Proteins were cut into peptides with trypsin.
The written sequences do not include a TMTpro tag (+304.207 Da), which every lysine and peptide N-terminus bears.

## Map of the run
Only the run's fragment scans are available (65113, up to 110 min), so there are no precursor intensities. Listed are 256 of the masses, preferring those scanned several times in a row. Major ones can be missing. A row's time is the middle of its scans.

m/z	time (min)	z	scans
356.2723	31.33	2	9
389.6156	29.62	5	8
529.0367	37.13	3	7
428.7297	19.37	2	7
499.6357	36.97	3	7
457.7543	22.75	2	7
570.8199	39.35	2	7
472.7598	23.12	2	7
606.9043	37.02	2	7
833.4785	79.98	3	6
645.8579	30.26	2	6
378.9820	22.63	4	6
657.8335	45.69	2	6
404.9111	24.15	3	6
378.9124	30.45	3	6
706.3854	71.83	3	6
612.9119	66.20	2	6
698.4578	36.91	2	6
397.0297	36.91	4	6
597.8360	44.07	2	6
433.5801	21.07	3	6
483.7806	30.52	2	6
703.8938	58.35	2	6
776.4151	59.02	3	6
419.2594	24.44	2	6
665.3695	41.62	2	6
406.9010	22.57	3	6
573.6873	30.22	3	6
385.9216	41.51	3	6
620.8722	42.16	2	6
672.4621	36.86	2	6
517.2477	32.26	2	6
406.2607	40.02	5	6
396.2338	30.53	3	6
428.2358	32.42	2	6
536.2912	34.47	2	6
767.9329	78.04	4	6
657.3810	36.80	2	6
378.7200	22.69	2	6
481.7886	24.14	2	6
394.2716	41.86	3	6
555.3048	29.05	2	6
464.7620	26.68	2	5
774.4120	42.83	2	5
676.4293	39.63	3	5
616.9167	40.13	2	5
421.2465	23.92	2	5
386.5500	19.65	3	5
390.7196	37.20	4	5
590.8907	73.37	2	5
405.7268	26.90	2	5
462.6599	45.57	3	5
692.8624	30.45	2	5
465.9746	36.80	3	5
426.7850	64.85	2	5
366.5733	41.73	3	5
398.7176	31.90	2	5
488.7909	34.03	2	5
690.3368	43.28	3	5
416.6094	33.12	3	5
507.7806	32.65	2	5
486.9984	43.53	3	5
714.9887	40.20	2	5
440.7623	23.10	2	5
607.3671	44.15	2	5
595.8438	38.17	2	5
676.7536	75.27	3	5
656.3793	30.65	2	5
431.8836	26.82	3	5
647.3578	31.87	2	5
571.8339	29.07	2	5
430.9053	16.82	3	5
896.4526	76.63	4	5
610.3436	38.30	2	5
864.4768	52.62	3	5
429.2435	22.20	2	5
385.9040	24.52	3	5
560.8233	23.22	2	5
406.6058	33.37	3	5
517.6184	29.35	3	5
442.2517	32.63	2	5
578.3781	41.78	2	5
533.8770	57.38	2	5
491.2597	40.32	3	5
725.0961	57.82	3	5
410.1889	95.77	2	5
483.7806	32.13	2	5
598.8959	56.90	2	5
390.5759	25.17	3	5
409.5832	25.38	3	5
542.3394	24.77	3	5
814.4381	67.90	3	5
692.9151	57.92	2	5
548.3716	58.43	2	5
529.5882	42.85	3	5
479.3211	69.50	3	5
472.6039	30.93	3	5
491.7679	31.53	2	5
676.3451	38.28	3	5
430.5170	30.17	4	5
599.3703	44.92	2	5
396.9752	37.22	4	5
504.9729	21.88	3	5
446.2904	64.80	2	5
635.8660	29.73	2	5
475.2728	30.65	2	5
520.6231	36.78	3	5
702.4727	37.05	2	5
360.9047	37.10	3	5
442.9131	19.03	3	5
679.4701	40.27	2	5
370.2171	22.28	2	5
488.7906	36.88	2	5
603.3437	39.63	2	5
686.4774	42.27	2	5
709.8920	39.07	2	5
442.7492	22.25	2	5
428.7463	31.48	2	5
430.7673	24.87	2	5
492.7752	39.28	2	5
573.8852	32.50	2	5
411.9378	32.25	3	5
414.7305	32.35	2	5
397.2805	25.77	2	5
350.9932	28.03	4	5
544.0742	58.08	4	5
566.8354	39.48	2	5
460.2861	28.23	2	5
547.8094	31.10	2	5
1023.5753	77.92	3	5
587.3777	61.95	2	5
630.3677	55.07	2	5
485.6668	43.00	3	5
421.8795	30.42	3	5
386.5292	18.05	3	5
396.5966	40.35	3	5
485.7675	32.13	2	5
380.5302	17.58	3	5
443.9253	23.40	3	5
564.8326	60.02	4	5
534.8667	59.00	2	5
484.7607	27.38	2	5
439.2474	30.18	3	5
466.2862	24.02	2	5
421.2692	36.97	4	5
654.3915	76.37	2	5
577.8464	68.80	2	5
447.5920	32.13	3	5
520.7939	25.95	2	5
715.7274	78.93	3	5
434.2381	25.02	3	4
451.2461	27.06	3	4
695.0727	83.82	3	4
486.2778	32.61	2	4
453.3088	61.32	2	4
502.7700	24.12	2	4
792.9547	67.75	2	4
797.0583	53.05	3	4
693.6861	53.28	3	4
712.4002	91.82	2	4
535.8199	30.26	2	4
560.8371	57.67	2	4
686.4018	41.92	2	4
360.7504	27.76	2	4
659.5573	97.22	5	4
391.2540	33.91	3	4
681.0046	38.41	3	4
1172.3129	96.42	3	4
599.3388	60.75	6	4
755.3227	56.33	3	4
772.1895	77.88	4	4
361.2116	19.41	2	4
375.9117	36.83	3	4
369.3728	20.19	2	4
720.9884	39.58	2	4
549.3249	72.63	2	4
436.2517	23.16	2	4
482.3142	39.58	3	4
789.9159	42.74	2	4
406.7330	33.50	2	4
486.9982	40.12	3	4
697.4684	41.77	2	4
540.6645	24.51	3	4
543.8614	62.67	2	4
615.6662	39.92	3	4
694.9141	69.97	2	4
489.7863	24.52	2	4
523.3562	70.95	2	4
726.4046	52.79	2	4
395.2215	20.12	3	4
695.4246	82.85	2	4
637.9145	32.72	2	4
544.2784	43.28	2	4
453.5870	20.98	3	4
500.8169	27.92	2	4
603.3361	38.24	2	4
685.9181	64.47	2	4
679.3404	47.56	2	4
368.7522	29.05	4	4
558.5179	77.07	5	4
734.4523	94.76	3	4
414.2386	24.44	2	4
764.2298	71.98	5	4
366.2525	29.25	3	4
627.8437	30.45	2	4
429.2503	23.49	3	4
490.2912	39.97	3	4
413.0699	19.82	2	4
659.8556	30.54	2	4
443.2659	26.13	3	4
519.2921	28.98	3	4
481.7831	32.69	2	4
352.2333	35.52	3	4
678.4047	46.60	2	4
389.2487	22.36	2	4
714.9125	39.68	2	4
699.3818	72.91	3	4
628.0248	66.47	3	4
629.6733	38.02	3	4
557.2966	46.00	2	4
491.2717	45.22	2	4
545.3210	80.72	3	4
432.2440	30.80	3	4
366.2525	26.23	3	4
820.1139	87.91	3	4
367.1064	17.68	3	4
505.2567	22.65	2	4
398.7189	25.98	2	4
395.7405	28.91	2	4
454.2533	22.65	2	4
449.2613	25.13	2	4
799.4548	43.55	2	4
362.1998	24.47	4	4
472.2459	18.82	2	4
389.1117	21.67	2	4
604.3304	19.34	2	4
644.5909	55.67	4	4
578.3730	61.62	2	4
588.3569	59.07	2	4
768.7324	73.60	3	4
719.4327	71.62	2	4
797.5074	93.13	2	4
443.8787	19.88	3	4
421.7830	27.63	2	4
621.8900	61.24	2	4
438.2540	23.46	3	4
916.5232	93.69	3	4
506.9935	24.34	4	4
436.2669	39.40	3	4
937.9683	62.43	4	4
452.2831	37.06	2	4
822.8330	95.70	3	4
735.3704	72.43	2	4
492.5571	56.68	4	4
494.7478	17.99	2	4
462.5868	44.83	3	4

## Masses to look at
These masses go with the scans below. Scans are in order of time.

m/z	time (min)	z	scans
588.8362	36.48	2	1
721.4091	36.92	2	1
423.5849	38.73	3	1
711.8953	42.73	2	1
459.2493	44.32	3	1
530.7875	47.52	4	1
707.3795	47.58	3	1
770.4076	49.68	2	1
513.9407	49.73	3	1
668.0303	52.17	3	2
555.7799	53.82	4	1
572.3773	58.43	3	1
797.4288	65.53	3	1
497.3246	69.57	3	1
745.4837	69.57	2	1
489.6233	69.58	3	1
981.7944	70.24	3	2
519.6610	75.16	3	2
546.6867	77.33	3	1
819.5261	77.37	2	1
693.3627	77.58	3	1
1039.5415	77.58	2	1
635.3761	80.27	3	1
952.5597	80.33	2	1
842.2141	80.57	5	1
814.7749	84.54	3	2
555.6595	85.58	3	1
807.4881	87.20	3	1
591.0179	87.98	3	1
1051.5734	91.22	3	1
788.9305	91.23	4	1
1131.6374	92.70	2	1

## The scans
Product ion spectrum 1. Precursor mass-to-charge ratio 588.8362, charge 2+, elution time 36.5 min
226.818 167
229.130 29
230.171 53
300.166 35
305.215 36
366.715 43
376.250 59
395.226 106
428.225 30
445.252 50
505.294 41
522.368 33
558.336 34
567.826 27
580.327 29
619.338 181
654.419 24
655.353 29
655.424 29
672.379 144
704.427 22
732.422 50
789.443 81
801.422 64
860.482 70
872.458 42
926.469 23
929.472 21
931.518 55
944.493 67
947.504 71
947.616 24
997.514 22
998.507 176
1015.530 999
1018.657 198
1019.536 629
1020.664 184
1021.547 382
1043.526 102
Peptide: AENIGAAAR
Confidence in the match: very strong
Assigned peaks: 445.25 = y5 | 558.34 = y6 | 672.38 = y7 | 801.42 = y8 | 376.25 = b1 | 505.29 = b2 | 619.34 = b3 | 732.42 = b4 | 789.44 = b5 | 860.48 = b6 | 931.52 = b7 | 229.13 = y2-NH3 | 300.17 = y3-NH3 | 428.23 = y5-NH3 | 655.35 = y7-NH3 | 704.43 = a4 | 580.33 = p-NH3 2+ | 305.22 = intact tag

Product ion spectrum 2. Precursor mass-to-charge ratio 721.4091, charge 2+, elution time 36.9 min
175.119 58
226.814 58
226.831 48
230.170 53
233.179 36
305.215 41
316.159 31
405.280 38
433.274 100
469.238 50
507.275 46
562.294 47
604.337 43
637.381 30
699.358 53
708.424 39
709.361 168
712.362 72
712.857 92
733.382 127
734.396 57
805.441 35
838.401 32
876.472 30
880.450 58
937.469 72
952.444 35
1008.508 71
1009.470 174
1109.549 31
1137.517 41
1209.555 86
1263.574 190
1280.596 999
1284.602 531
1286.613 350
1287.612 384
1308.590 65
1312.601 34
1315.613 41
Peptide: SDVQAAKD
Confidence in the match: moderate
Assigned peaks: 637.38 = y3 | 708.42 = y4 | 507.28 = b2 | 734.40 = b4 | 805.44 = b5 | 876.47 = b6 | 305.22 = intact tag

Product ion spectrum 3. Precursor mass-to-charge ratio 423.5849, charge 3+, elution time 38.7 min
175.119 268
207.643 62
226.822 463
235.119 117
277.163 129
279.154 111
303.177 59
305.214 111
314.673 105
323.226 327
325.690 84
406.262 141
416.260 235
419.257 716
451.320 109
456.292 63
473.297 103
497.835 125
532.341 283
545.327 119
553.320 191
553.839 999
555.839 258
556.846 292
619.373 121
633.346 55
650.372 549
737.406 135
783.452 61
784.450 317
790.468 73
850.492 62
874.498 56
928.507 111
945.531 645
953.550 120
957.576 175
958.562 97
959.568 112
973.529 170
Peptide: NISPHLQR
Confidence in the match: very strong
Assigned peaks: 175.12 = y1 | 303.18 = y2 | 416.26 = y3 | 553.32 = y4 | 277.16 = y4 2+ | 650.37 = y5 | 325.69 = y5 2+ | 737.41 = y6 | 850.49 = y7 | 419.26 = b1 | 532.34 = b2 | 619.37 = b3 | 633.35 = y5-NH3 | 305.21 = intact tag

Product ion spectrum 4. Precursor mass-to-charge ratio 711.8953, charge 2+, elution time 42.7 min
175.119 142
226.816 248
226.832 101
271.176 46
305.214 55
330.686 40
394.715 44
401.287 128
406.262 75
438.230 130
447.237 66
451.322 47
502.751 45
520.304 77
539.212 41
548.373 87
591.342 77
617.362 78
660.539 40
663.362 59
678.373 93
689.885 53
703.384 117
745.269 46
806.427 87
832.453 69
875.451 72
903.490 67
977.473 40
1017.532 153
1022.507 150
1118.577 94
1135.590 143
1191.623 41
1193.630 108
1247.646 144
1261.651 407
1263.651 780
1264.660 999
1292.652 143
Peptide: TNASQSELIR
Confidence in the match: very strong
Assigned peaks: 175.12 = y1 | 401.29 = y3 | 617.36 = y5 | 832.45 = y7 | 903.49 = y8 | 1017.53 = y9 | 406.26 = b1 | 520.30 = b2 | 591.34 = b3 | 678.37 = b4 | 806.43 = b5 | 1022.51 = b7 | 1135.59 = b8 | 271.18 = y2-NH3 | 875.45 = b6-H2O | 703.38 = p-NH3 2+ | 305.21 = intact tag

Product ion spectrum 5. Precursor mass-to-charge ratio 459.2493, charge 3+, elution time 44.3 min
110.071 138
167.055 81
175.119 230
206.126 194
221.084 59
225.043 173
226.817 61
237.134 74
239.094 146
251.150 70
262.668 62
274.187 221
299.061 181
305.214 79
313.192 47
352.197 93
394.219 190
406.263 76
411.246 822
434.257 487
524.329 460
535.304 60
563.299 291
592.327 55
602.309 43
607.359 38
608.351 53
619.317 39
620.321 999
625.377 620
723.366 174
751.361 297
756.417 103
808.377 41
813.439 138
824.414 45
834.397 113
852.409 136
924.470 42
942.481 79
Peptide: EEGMTIHVR
Confidence in the match: very strong
Assigned peaks: 175.12 = y1 | 274.19 = y2 | 411.25 = y3 | 206.13 = y3 2+ | 524.33 = y4 | 262.67 = y4 2+ | 625.38 = y5 | 313.19 = y5 2+ | 756.42 = y6 | 813.44 = y7 | 942.48 = y8 | 434.26 = b1 | 563.30 = b2 | 620.32 = b3 | 751.36 = b4 | 852.41 = b5 | 394.22 = y3-NH3 | 608.35 = y5-NH3 | 924.47 = y8-H2O | 602.31 = b3-H2O | 834.40 = b5-H2O | 406.26 = a1 | 535.30 = a2 | 592.33 = a3 | 723.37 = a4 | 824.41 = a5 | 237.13 = int. HV | 251.15 = int. IH | 352.20 = int. TIH | 110.07 = immonium H | 305.21 = intact tag

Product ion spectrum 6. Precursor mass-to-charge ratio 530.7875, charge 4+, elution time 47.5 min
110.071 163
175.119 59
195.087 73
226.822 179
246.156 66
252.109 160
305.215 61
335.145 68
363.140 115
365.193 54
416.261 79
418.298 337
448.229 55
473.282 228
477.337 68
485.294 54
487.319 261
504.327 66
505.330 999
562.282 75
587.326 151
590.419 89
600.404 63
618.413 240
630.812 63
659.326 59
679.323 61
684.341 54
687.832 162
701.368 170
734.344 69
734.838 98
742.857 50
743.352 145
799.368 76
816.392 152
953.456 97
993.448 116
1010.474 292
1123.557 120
Peptide: LSIQGGHLGHDNNGGIAR
Confidence in the match: very strong
Assigned peaks: 175.12 = y1 | 246.16 = y2 | 416.26 = y4 | 473.28 = y5 | 587.33 = y6 | 701.37 = y7 | 816.39 = y8 | 953.46 = y9 | 1010.47 = y10 | 1123.56 = y11 | 562.28 = y11 2+ | 630.81 = y12 2+ | 659.33 = y13 2+ | 687.83 = y14 2+ | 418.30 = b1 | 505.33 = b2 | 618.41 = b3 | 684.34 = y7-NH3 | 799.37 = y8-NH3 | 993.45 = y10-NH3 | 679.32 = y14-NH3 2+ | 742.86 = y15-H2O 2+ | 743.35 = y15-NH3 2+ | 487.32 = b2-H2O | 600.40 = b3-H2O | 477.34 = a2 | 590.42 = a3 | 195.09 = int. GH | 252.11 = int. GGH | 365.19 = int. GGHL | 110.07 = immonium H | 305.22 = intact tag

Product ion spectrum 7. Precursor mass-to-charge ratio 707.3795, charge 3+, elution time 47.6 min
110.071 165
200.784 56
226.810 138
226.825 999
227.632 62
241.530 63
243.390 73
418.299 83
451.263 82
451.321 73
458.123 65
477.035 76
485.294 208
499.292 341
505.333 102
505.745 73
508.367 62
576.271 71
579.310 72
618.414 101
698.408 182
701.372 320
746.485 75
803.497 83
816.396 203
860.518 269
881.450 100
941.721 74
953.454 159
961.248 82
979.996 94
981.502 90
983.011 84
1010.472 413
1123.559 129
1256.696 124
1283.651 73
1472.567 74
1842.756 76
The same neutral mass as scan 6, in a different charge state and at about the same time. Shared peaks include that scan's b1, b2, b3, y7, y8, y9, y10 and y11.
Peptide: LSIQGGHLGHDNNGGIAR
Confidence in the match: very strong
Assigned peaks: 701.37 = y7 | 816.40 = y8 | 953.45 = y9 | 1010.47 = y10 | 505.75 = y10 2+ | 1123.56 = y11 | 418.30 = b1 | 505.33 = b2 | 618.41 = b3 | 746.49 = b4 | 803.50 = b5 | 860.52 = b6 | 499.29 = b7 2+ | 881.45 = b15 2+ | 110.07 = immonium H

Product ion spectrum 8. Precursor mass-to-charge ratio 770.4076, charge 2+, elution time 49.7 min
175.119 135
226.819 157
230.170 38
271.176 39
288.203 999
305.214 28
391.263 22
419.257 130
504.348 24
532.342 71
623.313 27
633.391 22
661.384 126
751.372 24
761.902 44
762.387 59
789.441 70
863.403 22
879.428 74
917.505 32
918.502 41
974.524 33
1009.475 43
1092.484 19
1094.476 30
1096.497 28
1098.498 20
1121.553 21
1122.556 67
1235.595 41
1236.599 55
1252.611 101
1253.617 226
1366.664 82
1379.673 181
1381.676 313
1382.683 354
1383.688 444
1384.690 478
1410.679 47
Peptide: NLEQQGYDIR
Confidence in the match: very strong
Assigned peaks: 175.12 = y1 | 288.20 = y2 | 623.31 = y5 | 751.37 = y6 | 879.43 = y7 | 1121.55 = y9 | 419.26 = b1 | 532.34 = b2 | 661.38 = b3 | 789.44 = b4 | 917.51 = b5 | 974.52 = b6 | 1252.61 = b8 | 271.18 = y2-NH3 | 1235.60 = b8-NH3 | 391.26 = a1 | 504.35 = a2 | 633.39 = a3 | 305.21 = intact tag | 1236.60 = b8-NH3 iso1

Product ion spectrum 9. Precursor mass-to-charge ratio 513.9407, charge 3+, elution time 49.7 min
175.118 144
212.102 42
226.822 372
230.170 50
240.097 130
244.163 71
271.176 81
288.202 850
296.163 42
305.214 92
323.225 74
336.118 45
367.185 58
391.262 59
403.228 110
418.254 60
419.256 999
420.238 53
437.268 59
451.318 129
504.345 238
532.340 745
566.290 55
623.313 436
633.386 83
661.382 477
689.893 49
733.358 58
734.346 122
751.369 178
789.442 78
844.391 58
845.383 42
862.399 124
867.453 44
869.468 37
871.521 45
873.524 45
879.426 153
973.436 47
Same neutral mass as scan 8, in a different charge state and at about the same time. The peaks in common include that scan's b2, b3, b4, y1, y2, y5, y6 and y7.
Peptide: NLEQQGYDIR
Confidence in the match: very strong
Assigned peaks: 175.12 = y1 | 288.20 = y2 | 403.23 = y3 | 566.29 = y4 | 623.31 = y5 | 751.37 = y6 | 879.43 = y7 | 419.26 = b1 | 532.34 = b2 | 661.38 = b3 | 789.44 = b4 | 271.18 = y2-NH3 | 733.36 = y6-H2O | 734.35 = y6-NH3 | 367.19 = y6-H2O 2+ | 862.40 = y7-NH3 | 391.26 = a1 | 504.35 = a2 | 633.39 = a3 | 336.12 = int. GYD | 305.21 = intact tag

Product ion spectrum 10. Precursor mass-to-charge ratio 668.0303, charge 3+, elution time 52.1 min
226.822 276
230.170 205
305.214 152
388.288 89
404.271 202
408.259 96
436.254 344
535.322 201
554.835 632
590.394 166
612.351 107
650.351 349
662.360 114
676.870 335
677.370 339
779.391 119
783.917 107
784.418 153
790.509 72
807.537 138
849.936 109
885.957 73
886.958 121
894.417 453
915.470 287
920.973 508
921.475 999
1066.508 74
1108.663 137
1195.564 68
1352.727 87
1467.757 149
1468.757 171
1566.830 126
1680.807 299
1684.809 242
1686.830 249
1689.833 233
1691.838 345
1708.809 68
Peptide: MVDEDTAESIKR
Confidence in the match: very strong
Assigned peaks: 807.54 = y4 | 404.27 = y4 2+ | 1108.66 = y7 | 554.84 = y7 2+ | 612.35 = y8 2+ | 1352.73 = y9 | 676.87 = y9 2+ | 1467.76 = y10 | 1566.83 = y11 | 783.92 = y11 2+ | 436.25 = b1 | 535.32 = b2 | 650.35 = b3 | 779.39 = b4 | 894.42 = b5 | 1066.51 = b7 | 590.39 = y2-NH3 | 790.51 = y4-NH3 | 408.26 = a1 | 662.36 = p-NH3 3+ | 305.21 = intact tag | 677.37 = y9 2+ iso1 | 784.42 = y11 2+ iso1 | 1468.76 = y10 iso1

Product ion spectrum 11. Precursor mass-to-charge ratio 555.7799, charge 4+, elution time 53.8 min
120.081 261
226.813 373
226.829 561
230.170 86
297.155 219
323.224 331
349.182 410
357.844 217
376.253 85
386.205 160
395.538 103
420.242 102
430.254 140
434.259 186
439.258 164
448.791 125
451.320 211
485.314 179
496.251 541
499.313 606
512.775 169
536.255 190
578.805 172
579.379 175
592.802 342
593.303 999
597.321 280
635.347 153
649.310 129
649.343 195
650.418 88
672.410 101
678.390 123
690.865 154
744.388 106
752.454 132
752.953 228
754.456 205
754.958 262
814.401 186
Peptide: DNN(deam)HRELLTNDPFSSR
Confidence in the match: weak
Lower-ranked matches: DN(deam)NHRELLTNDPFSSR [weak]
Same sequence; the site is what is uncertain.
Assigned peaks for the leading candidate: 349.18 = y3 | 496.25 = y4 | 593.30 = y5 | 297.16 = y5 2+ | 420.24 = b1 | 649.31 = b3 | 536.26 = b6 2+ | 357.84 = b6 3+ | 592.80 = b7 2+ | 395.54 = b7 3+ | 649.34 = b8 2+ | 814.40 = b11 2+ | 690.87 = b9-H2O 2+ | 120.08 = immonium F

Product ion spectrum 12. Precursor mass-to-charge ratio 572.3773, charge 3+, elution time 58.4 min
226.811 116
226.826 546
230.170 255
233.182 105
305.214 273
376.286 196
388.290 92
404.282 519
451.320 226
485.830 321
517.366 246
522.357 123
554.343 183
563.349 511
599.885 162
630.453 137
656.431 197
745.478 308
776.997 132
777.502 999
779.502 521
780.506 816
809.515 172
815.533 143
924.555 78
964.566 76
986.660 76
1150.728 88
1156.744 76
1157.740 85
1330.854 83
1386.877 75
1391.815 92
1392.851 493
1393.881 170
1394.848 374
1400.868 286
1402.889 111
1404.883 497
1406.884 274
Peptide: VILDSKK
Confidence in the match: strong
Assigned peaks: 451.32 = y1 | 485.83 = y3 2+ | 599.89 = y5 2+ | 656.43 = y6 2+ | 404.28 = b1 | 517.37 = b2 | 630.45 = b3 | 745.48 = b4 | 376.29 = a1 | 305.21 = intact tag

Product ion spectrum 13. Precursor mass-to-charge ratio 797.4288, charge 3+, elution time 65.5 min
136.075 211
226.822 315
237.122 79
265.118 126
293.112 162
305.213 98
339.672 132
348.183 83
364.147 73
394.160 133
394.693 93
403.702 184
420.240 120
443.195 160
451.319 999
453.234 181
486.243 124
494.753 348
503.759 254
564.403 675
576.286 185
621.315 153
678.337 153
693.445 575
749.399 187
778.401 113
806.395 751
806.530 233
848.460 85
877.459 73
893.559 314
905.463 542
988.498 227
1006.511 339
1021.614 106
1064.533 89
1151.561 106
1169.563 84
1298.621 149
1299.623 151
Peptide: DSNGQVTYEAQSLELK
Confidence in the match: very strong
Assigned peaks: 451.32 = y1 | 564.40 = y2 | 693.45 = y3 | 806.53 = y4 | 893.56 = y5 | 1021.61 = y6 | 420.24 = b1 | 621.32 = b3 | 678.34 = b4 | 806.40 = b5 | 905.46 = b6 | 1006.51 = b7 | 1169.56 = b8 | 1298.62 = b9 | 848.46 = y12-NH3 2+ | 988.50 = b7-H2O | 1151.56 = b8-H2O | 778.40 = a5 | 237.12 = int. TY-CO | 265.12 = int. TY | 293.11 = int. YE | 364.15 = int. YEA | 394.16 = int. TYE | 136.08 = immonium Y | 305.21 = intact tag | 1299.62 = b9 iso1

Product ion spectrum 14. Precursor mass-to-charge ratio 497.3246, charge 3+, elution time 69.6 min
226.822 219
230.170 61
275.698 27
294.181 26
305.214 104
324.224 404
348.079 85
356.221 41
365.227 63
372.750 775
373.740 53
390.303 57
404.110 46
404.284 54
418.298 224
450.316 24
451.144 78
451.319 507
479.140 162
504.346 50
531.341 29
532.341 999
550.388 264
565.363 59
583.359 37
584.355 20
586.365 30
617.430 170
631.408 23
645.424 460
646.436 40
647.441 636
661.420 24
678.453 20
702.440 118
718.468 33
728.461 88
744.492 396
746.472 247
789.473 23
Peptide: LNITPPVK
Confidence in the match: very strong
Assigned peaks: 451.32 = y1 | 550.39 = y2 | 275.70 = y2 2+ | 647.44 = y3 | 324.22 = y3 2+ | 744.49 = y4 | 372.75 = y4 2+ | 418.30 = b1 | 532.34 = b2 | 645.42 = b3 | 746.47 = b4 | 728.46 = b4-H2O | 390.30 = a1 | 504.35 = a2 | 617.43 = a3 | 294.18 = int. PPV | 305.21 = intact tag

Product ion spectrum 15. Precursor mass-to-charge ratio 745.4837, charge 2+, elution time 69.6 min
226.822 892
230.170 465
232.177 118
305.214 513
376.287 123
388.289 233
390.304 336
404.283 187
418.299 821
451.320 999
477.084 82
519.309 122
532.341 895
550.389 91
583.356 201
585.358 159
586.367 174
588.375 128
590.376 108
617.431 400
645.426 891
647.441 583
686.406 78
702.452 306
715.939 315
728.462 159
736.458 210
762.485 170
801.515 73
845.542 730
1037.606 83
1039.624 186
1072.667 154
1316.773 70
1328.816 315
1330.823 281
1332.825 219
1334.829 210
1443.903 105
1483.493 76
Same neutral mass as scan 14, at another charge and at about the same time. Recurring here: scan 14's b1, b2, b3, y1, y2 and y3.
Peptide: LNITPPVK
Confidence in the match: very strong
Assigned peaks: 451.32 = y1 | 550.39 = y2 | 647.44 = y3 | 845.54 = y5 | 1072.67 = y7 | 418.30 = b1 | 532.34 = b2 | 645.43 = b3 | 728.46 = b4-H2O | 390.30 = a1 | 617.43 = a3 | 305.21 = intact tag

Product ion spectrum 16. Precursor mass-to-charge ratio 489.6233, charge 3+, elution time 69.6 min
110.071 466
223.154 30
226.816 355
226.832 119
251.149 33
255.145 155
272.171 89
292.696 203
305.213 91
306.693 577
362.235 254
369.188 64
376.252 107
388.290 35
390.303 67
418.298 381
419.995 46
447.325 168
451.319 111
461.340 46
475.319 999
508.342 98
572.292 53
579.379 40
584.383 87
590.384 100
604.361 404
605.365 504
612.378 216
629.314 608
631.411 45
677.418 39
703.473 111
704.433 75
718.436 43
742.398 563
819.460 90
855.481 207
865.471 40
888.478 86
Peptide: GLHLIGWNPR
Confidence in the match: very strong
Assigned peaks: 272.17 = y2 | 572.29 = y4 | 629.31 = y5 | 742.40 = y6 | 855.48 = y7 | 362.24 = b1 | 475.32 = b2 | 612.38 = b3 | 306.69 = b3 2+ | 255.15 = y2-NH3 | 369.19 = y3-NH3 | 447.33 = a2 | 584.38 = a3 | 223.15 = int. LH-CO | 251.15 = int. LH | 110.07 = immonium H | 305.21 = intact tag

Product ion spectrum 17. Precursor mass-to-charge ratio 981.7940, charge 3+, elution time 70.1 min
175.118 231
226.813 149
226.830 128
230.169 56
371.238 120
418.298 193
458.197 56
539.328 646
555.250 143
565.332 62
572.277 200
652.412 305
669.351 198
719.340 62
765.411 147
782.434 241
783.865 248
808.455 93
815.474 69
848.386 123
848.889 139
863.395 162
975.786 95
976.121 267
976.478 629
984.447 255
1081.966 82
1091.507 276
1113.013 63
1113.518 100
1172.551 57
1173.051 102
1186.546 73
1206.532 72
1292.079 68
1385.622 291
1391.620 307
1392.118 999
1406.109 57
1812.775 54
Peptide: GGSYIYSSEEGFRDDIGSFPNGER
Confidence in the match: very strong
Assigned peaks: 175.12 = y1 | 572.28 = y5 | 719.34 = y6 | 863.40 = y8 | 976.48 = y9 | 1091.51 = y10 | 1206.53 = y11 | 783.87 = y14 2+ | 848.39 = y15 2+ | 669.35 = b4 | 782.43 = b5 | 984.45 = b15 2+ | 1113.01 = b18 2+ | 1186.55 = b19 2+ | 458.20 = y4-NH3 | 555.25 = y5-NH3 | 975.79 = p-H2O 3+ | 976.12 = p-NH3 3+ | 848.89 = y15 2+ iso1 | 1113.52 = b18 2+ iso1

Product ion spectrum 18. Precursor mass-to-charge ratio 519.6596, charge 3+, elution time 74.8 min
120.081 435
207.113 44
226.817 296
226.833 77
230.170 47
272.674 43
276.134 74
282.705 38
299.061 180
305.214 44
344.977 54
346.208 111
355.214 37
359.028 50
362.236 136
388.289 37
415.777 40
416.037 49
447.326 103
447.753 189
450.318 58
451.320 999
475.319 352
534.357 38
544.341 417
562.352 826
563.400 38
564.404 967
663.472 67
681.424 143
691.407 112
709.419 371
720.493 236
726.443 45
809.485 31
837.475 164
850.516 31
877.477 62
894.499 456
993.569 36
Peptide: GISFQGVIK
Confidence in the match: very strong
Assigned peaks: 451.32 = y1 | 564.40 = y2 | 282.71 = y2 2+ | 663.47 = y3 | 720.49 = y4 | 362.24 = b1 | 475.32 = b2 | 562.35 = b3 | 709.42 = b4 | 837.48 = b5 | 894.50 = b6 | 993.57 = b7 | 544.34 = b3-H2O | 691.41 = b4-H2O | 877.48 = b6-NH3 | 447.33 = a2 | 534.36 = a3 | 681.42 = a4 | 809.49 = a5 | 276.13 = int. FQ | 120.08 = immonium F | 305.21 = intact tag

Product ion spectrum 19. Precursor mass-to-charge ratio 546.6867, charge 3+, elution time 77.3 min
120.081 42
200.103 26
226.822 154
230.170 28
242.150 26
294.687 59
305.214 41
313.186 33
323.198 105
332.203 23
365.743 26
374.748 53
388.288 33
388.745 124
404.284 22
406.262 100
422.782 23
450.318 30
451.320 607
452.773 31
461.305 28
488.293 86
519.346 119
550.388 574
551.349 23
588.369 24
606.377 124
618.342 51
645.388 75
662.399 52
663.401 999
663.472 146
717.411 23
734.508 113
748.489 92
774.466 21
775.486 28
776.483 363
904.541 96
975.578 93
Peptide: TISGIQALVK
Confidence in the match: very strong
Assigned peaks: 451.32 = y1 | 550.39 = y2 | 663.47 = y3 | 734.51 = y4 | 406.26 = b1 | 519.35 = b2 | 606.38 = b3 | 663.40 = b4 | 776.48 = b5 | 904.54 = b6 | 975.58 = b7 | 551.35 = y8-H2O 2+ | 588.37 = b3-H2O | 645.39 = b4-H2O | 748.49 = a5 | 200.10 = int. QA | 242.15 = int. IQ | 313.19 = int. IQA | 305.21 = intact tag

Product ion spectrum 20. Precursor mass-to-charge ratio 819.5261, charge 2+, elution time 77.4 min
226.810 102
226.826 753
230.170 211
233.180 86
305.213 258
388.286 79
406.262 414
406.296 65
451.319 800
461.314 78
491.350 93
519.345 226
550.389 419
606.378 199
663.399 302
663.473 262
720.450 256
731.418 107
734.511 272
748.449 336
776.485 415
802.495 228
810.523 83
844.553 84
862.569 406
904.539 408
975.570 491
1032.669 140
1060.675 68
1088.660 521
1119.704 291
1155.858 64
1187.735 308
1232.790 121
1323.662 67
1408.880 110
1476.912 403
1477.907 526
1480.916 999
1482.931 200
Same neutral mass as scan 19, at another charge and at about the same time. Shared peaks include scan 19's b4, b5, b6, b7, y1, y2, y3 and y4.
Peptide: TISGIQALVK
Confidence in the match: very strong
Assigned peaks: 451.32 = y1 | 550.39 = y2 | 663.47 = y3 | 734.51 = y4 | 862.57 = y5 | 1032.67 = y7 | 1119.70 = y8 | 1232.79 = y9 | 406.26 = b1 | 519.35 = b2 | 606.38 = b3 | 663.40 = b4 | 776.49 = b5 | 904.54 = b6 | 975.57 = b7 | 1088.66 = b8 | 1187.74 = b9 | 491.35 = a2 | 1060.68 = a8 | 810.52 = p-H2O 2+ | 305.21 = intact tag

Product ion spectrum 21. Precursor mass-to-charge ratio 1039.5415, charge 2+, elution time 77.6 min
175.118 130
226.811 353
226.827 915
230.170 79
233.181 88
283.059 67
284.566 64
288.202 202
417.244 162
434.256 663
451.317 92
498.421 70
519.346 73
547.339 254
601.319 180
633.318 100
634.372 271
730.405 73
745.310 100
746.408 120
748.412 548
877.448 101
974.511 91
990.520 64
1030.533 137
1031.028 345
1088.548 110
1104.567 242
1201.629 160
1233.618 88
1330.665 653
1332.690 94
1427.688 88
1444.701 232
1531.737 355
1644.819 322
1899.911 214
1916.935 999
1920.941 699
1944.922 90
Peptide: EISNPENLMLSEELR
Confidence in the match: very strong
Assigned peaks: 175.12 = y1 | 288.20 = y2 | 417.24 = y3 | 633.32 = y5 | 746.41 = y6 | 877.45 = y7 | 990.52 = y8 | 1104.57 = y9 | 1233.62 = y10 | 1330.67 = y11 | 1444.70 = y12 | 1531.74 = y13 | 1644.82 = y14 | 434.26 = b1 | 547.34 = b2 | 634.37 = b3 | 748.41 = b4 | 974.51 = b6 | 1088.55 = b7 | 1201.63 = b8 | 1427.69 = y12-NH3 | 730.41 = b4-H2O | 519.35 = a2 | 1030.53 = p-H2O 2+ | 1031.03 = p-NH3 2+

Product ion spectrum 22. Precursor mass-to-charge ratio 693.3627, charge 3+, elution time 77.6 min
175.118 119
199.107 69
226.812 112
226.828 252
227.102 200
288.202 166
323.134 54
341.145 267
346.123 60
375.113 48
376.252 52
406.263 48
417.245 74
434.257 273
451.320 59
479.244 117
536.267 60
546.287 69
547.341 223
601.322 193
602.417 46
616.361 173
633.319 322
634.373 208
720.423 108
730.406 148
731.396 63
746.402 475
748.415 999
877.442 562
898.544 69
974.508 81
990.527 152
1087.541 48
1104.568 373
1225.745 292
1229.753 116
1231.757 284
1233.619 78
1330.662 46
The same neutral mass as scan 21, in a different charge state and at about the same time. Shared peaks include scan 21's y3, y5, y6, y7, y8, y9, y10 and y11.
Peptide: EISNPENLMLSEELR
Confidence in the match: very strong
Assigned peaks: 175.12 = y1 | 288.20 = y2 | 417.25 = y3 | 546.29 = y4 | 633.32 = y5 | 746.40 = y6 | 877.44 = y7 | 990.53 = y8 | 1104.57 = y9 | 1233.62 = y10 | 1330.66 = y11 | 434.26 = b1 | 547.34 = b2 | 634.37 = b3 | 748.42 = b4 | 974.51 = b6 | 1087.54 = y9-NH3 | 616.36 = b3-H2O | 730.41 = b4-H2O | 406.26 = a1 | 720.42 = a4 | 199.11 = int. PE-CO | 227.10 = int. PE | 323.13 = int. NPE-H2O | 341.15 = int. NPE | 346.12 = int. SEE

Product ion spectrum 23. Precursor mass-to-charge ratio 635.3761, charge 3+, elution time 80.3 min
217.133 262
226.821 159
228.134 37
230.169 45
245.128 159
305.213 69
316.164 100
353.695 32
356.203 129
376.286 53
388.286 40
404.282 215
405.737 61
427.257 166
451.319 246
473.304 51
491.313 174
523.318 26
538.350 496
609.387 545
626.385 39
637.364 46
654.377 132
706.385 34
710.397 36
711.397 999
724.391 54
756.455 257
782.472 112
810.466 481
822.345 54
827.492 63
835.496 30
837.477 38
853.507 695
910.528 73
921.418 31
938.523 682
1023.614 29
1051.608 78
Peptide: VSYGVQIPFASK
Confidence in the match: very strong
Assigned peaks: 451.32 = y1 | 538.35 = y2 | 609.39 = y3 | 756.46 = y4 | 853.51 = y5 | 427.26 = y5 2+ | 404.28 = b1 | 491.31 = b2 | 654.38 = b3 | 711.40 = b4 | 810.47 = b5 | 938.52 = b6 | 1051.61 = b7 | 835.50 = y5-H2O | 473.30 = b2-H2O | 376.29 = a1 | 626.39 = a3 | 782.47 = a5 | 910.53 = a6 | 1023.61 = a7 | 217.13 = int. PF-CO | 228.13 = int. VQ | 245.13 = int. PF | 316.16 = int. PFA | 305.21 = intact tag

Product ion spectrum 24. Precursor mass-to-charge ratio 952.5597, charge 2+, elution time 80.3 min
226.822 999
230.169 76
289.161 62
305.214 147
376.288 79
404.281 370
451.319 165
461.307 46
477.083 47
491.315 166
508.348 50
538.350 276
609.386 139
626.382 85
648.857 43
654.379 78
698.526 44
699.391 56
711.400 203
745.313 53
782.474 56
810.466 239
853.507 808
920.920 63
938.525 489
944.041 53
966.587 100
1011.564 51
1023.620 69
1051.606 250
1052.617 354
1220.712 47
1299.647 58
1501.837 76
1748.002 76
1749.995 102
Same neutral mass as scan 23, at another charge and at about the same time. The peaks in common include that scan's b4, b5, b6, b7, y1, y2, y3 and y5.
Peptide: VSYGVQIPFASK
Confidence in the match: very strong
Assigned peaks: 451.32 = y1 | 538.35 = y2 | 609.39 = y3 | 853.51 = y5 | 966.59 = y6 | 404.28 = b1 | 491.32 = b2 | 654.38 = b3 | 711.40 = b4 | 810.47 = b5 | 938.53 = b6 | 1051.61 = b7 | 376.29 = a1 | 626.38 = a3 | 782.47 = a5 | 944.04 = p-NH3 2+ | 305.21 = intact tag

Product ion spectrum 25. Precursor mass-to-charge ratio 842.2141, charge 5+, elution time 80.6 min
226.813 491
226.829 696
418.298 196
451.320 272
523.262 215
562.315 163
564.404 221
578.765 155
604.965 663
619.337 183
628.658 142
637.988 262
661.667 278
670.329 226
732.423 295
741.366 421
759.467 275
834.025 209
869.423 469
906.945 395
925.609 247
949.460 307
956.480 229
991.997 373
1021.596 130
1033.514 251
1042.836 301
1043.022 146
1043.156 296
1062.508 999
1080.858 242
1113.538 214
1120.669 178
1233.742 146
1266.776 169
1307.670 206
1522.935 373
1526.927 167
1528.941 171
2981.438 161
Peptide: AADGLWEEHRVEDVATPEGFDRDPELVQAFYNAR
Confidence in the match: strong
Assigned peaks: 523.26 = y4 | 670.33 = y5 | 741.37 = y6 | 869.42 = y7 | 1307.67 = y11 | 949.46 = y16 2+ | 1062.51 = y18 2+ | 562.32 = b3 | 619.34 = b4 | 732.42 = b5 | 906.95 = b13 2+ | 604.97 = b13 3+ | 956.48 = b14 2+ | 637.99 = b14 3+ | 992.00 = b15 2+ | 661.67 = b15 3+ | 1042.84 = b25 3+ | 1113.54 = b27 3+ | 1033.51 = b16-H2O 2+
Probably co-isolated: INQVYVVLK, charge 2, m/z 842.54; its peaks: 451.32 = y1 | 564.40 = y2 | 759.47 = b4 | 925.61 = y5 | 1021.60 = b6 | 1120.67 = b7 | 1233.74 = b8 | 1266.78 = y8

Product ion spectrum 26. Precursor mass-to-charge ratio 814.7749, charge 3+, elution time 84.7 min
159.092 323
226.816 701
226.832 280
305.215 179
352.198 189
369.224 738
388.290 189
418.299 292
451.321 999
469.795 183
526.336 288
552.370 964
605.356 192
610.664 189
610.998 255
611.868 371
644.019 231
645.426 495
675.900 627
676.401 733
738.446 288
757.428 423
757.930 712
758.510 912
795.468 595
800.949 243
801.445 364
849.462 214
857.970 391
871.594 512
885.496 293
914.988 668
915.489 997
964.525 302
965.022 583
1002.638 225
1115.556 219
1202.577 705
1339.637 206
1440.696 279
Peptide: LIGGLIMTHSDDNGFVVPPR
Confidence in the match: very strong
Assigned peaks: 369.22 = y3 | 885.50 = y8 | 1115.56 = y10 | 1202.58 = y11 | 1339.64 = y12 | 1440.70 = y13 | 418.30 = b1 | 645.43 = b4 | 758.51 = b5 | 871.59 = b6 | 1002.64 = b7 | 352.20 = y3-NH3 | 611.87 = b9-H2O 2+ | 305.22 = intact tag

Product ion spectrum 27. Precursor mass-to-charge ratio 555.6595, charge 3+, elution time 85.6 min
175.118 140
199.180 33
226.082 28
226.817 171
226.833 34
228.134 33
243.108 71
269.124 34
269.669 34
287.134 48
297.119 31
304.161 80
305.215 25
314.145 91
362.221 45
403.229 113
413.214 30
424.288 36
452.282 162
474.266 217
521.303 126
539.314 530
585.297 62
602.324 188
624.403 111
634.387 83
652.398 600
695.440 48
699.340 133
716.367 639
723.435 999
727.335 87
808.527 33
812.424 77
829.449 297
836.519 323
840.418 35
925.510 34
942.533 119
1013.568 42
Peptide: FSIALLNQAVER
Confidence in the match: very strong
Assigned peaks: 175.12 = y1 | 304.16 = y2 | 403.23 = y3 | 474.27 = y4 | 602.32 = y5 | 716.37 = y6 | 829.45 = y7 | 942.53 = y8 | 1013.57 = y9 | 452.28 = b1 | 539.31 = b2 | 652.40 = b3 | 723.44 = b4 | 836.52 = b5 | 287.13 = y2-NH3 | 585.30 = y5-NH3 | 699.34 = y6-NH3 | 812.42 = y7-NH3 | 925.51 = y8-NH3 | 521.30 = b2-H2O | 634.39 = b3-H2O | 424.29 = a1 | 624.40 = a3 | 695.44 = a4 | 808.53 = a5 | 228.13 = int. LN | 243.11 = int. NQ | 314.15 = int. NQA | 413.21 = int. NQAV | 305.22 = intact tag

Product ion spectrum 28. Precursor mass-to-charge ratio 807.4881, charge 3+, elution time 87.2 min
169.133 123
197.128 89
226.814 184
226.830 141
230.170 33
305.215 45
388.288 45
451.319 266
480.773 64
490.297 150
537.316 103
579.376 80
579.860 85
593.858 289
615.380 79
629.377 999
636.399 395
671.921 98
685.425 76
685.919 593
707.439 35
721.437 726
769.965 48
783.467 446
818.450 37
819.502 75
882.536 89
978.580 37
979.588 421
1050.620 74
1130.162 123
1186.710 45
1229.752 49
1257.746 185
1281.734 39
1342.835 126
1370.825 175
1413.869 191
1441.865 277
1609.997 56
Peptide: QLREELLAIAPVFGQK
Confidence in the match: very strong
Assigned peaks: 451.32 = y1 | 579.38 = y2 | 636.40 = y3 | 783.47 = y4 | 882.54 = y5 | 979.59 = y6 | 490.30 = y6 2+ | 1050.62 = y7 | 480.77 = b5 2+ | 537.32 = b6 2+ | 1186.71 = b7 | 593.86 = b7 2+ | 1257.75 = b8 | 629.38 = b8 2+ | 1370.83 = b9 | 685.92 = b9 2+ | 1441.87 = b10 | 721.44 = b10 2+ | 769.97 = b11 2+ | 819.50 = b12 2+ | 685.43 = b3-NH3 | 1229.75 = a8 | 1342.84 = a9 | 1413.87 = a10 | 169.13 = int. PV-CO | 197.13 = int. PV | 305.22 = intact tag

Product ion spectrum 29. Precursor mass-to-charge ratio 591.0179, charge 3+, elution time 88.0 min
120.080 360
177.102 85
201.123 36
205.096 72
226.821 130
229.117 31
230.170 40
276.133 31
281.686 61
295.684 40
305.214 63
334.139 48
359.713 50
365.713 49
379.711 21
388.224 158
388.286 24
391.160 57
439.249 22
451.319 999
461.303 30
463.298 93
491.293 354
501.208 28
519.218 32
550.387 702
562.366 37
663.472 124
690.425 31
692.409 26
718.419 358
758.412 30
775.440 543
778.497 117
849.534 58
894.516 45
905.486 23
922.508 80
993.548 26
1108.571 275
Peptide: WVQGFADLVK
Confidence in the match: very strong
Assigned peaks: 451.32 = y1 | 550.39 = y2 | 663.47 = y3 | 778.50 = y4 | 849.53 = y5 | 491.29 = b1 | 718.42 = b3 | 775.44 = b4 | 922.51 = b5 | 993.55 = b6 | 1108.57 = b7 | 758.41 = b4-NH3 | 905.49 = b5-NH3 | 463.30 = a1 | 562.37 = a2 | 690.43 = a3 | 894.52 = a5 | 177.10 = int. GF-CO | 201.12 = int. DL-CO | 205.10 = int. GF | 229.12 = int. DL | 276.13 = int. GFA | 334.14 = int. FAD | 391.16 = int. GFAD | 120.08 = immonium F | 305.21 = intact tag

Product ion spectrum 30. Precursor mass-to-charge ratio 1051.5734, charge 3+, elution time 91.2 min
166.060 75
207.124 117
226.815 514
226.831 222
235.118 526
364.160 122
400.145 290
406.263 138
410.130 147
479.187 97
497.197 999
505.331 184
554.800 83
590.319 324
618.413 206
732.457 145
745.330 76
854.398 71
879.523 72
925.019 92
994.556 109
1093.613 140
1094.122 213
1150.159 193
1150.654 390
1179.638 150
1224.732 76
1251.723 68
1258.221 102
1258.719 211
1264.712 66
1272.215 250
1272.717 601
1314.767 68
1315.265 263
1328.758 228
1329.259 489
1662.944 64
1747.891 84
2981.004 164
Peptide: TVINFDNAIIAAGSRPIQLPFIPHED
Confidence in the match: very strong
Assigned peaks: 400.15 = y3 | 497.20 = y4 | 854.40 = y7 | 406.26 = b1 | 505.33 = b2 | 618.41 = b3 | 732.46 = b4 | 879.52 = b5 | 994.56 = b6 | 1179.64 = b8 | 1093.61 = b18 2+ | 1150.16 = b19 2+ | 1272.22 = b21 2+ | 1328.76 = b22 2+ | 479.19 = y4-H2O | 364.16 = int. PHE | 1094.12 = b18 2+ iso1 | 1150.65 = b19 2+ iso1 | 1272.72 = b21 2+ iso1 | 1329.26 = b22 2+ iso1

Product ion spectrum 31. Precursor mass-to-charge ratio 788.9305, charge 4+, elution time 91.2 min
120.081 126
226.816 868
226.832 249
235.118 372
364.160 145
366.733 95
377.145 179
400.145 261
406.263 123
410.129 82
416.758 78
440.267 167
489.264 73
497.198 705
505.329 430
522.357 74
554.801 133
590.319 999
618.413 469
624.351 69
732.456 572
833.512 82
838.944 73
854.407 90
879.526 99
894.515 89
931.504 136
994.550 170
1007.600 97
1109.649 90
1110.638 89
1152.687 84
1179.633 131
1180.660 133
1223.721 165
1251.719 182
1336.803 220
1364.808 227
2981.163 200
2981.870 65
Same neutral mass as scan 30, in a different charge state and at about the same time. Recurring here: scan 30's b3, b4, b5, b6, b8, y3, y4 and y7.
Peptide: TVINFDNAIIAAGSRPIQLPFIPHED
Confidence in the match: strong
Assigned peaks: 400.15 = y3 | 497.20 = y4 | 854.41 = y7 | 838.94 = y15 2+ | 406.26 = b1 | 505.33 = b2 | 618.41 = b3 | 732.46 = b4 | 879.53 = b5 | 994.55 = b6 | 1179.63 = b8 | 364.16 = int. PHE | 377.15 = int. NFD | 120.08 = immonium F

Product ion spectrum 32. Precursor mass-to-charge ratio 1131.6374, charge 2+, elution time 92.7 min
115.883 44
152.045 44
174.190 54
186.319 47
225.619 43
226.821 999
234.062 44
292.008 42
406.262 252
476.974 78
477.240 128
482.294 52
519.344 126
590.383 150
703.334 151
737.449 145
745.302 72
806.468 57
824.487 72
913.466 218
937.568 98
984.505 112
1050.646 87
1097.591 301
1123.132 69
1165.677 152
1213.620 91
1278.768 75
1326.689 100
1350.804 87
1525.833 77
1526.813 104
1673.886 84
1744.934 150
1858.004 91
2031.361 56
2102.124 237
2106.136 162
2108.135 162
Peptide: TIAFSLLDLAPIPEGSSAR
Confidence in the match: very strong
Assigned peaks: 477.24 = y5 | 703.33 = y7 | 913.47 = y9 | 984.51 = y10 | 1097.59 = y11 | 1525.83 = y15 | 406.26 = b1 | 519.34 = b2 | 590.38 = b3 | 737.45 = b4 | 824.49 = b5 | 937.57 = b6 | 1050.65 = b7 | 1165.68 = b8 | 1278.77 = b9 | 806.47 = b5-H2O | 1123.13 = p-NH3 2+

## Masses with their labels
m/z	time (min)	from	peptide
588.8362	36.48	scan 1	AENIGAAAR
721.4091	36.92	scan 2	SDVQAAKD (uncertain)
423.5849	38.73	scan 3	NISPHLQR
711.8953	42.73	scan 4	TNASQSELIR
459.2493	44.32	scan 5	EEGMTIHVR
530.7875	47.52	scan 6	LSIQGGHLGHDNNGGIAR
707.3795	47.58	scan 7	LSIQGGHLGHDNNGGIAR
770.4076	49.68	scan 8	NLEQQGYDIR
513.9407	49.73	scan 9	NLEQQGYDIR
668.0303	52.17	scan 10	MVDEDTAESIKR
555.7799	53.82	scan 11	DNN(deam)HRELLTNDPFSSR (site uncertain)
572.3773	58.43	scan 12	VILDSKK
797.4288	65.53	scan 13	DSNGQVTYEAQSLELK
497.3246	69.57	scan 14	LNITPPVK
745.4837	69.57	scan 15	LNITPPVK
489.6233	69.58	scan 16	GLHLIGWNPR
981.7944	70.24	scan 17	GGSYIYSSEEGFRDDIGSFPNGER
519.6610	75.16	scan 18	GISFQGVIK
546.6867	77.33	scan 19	TISGIQALVK
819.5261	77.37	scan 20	TISGIQALVK
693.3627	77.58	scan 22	EISNPENLMLSEELR
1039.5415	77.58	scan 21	EISNPENLMLSEELR
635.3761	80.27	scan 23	VSYGVQIPFASK
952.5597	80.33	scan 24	VSYGVQIPFASK
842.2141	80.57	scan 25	AADGLWEEHRVEDVATPEGFDRDPELVQAFYNAR
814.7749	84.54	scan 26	LIGGLIMTHSDDNGFVVPPR
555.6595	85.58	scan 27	FSIALLNQAVER
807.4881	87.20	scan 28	QLREELLAIAPVFGQK
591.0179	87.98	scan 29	WVQGFADLVK
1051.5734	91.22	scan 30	TVINFDNAIIAAGSRPIQLPFIPHED
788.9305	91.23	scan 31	TVINFDNAIIAAGSRPIQLPFIPHED
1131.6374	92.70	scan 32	TIAFSLLDLAPIPEGSSAR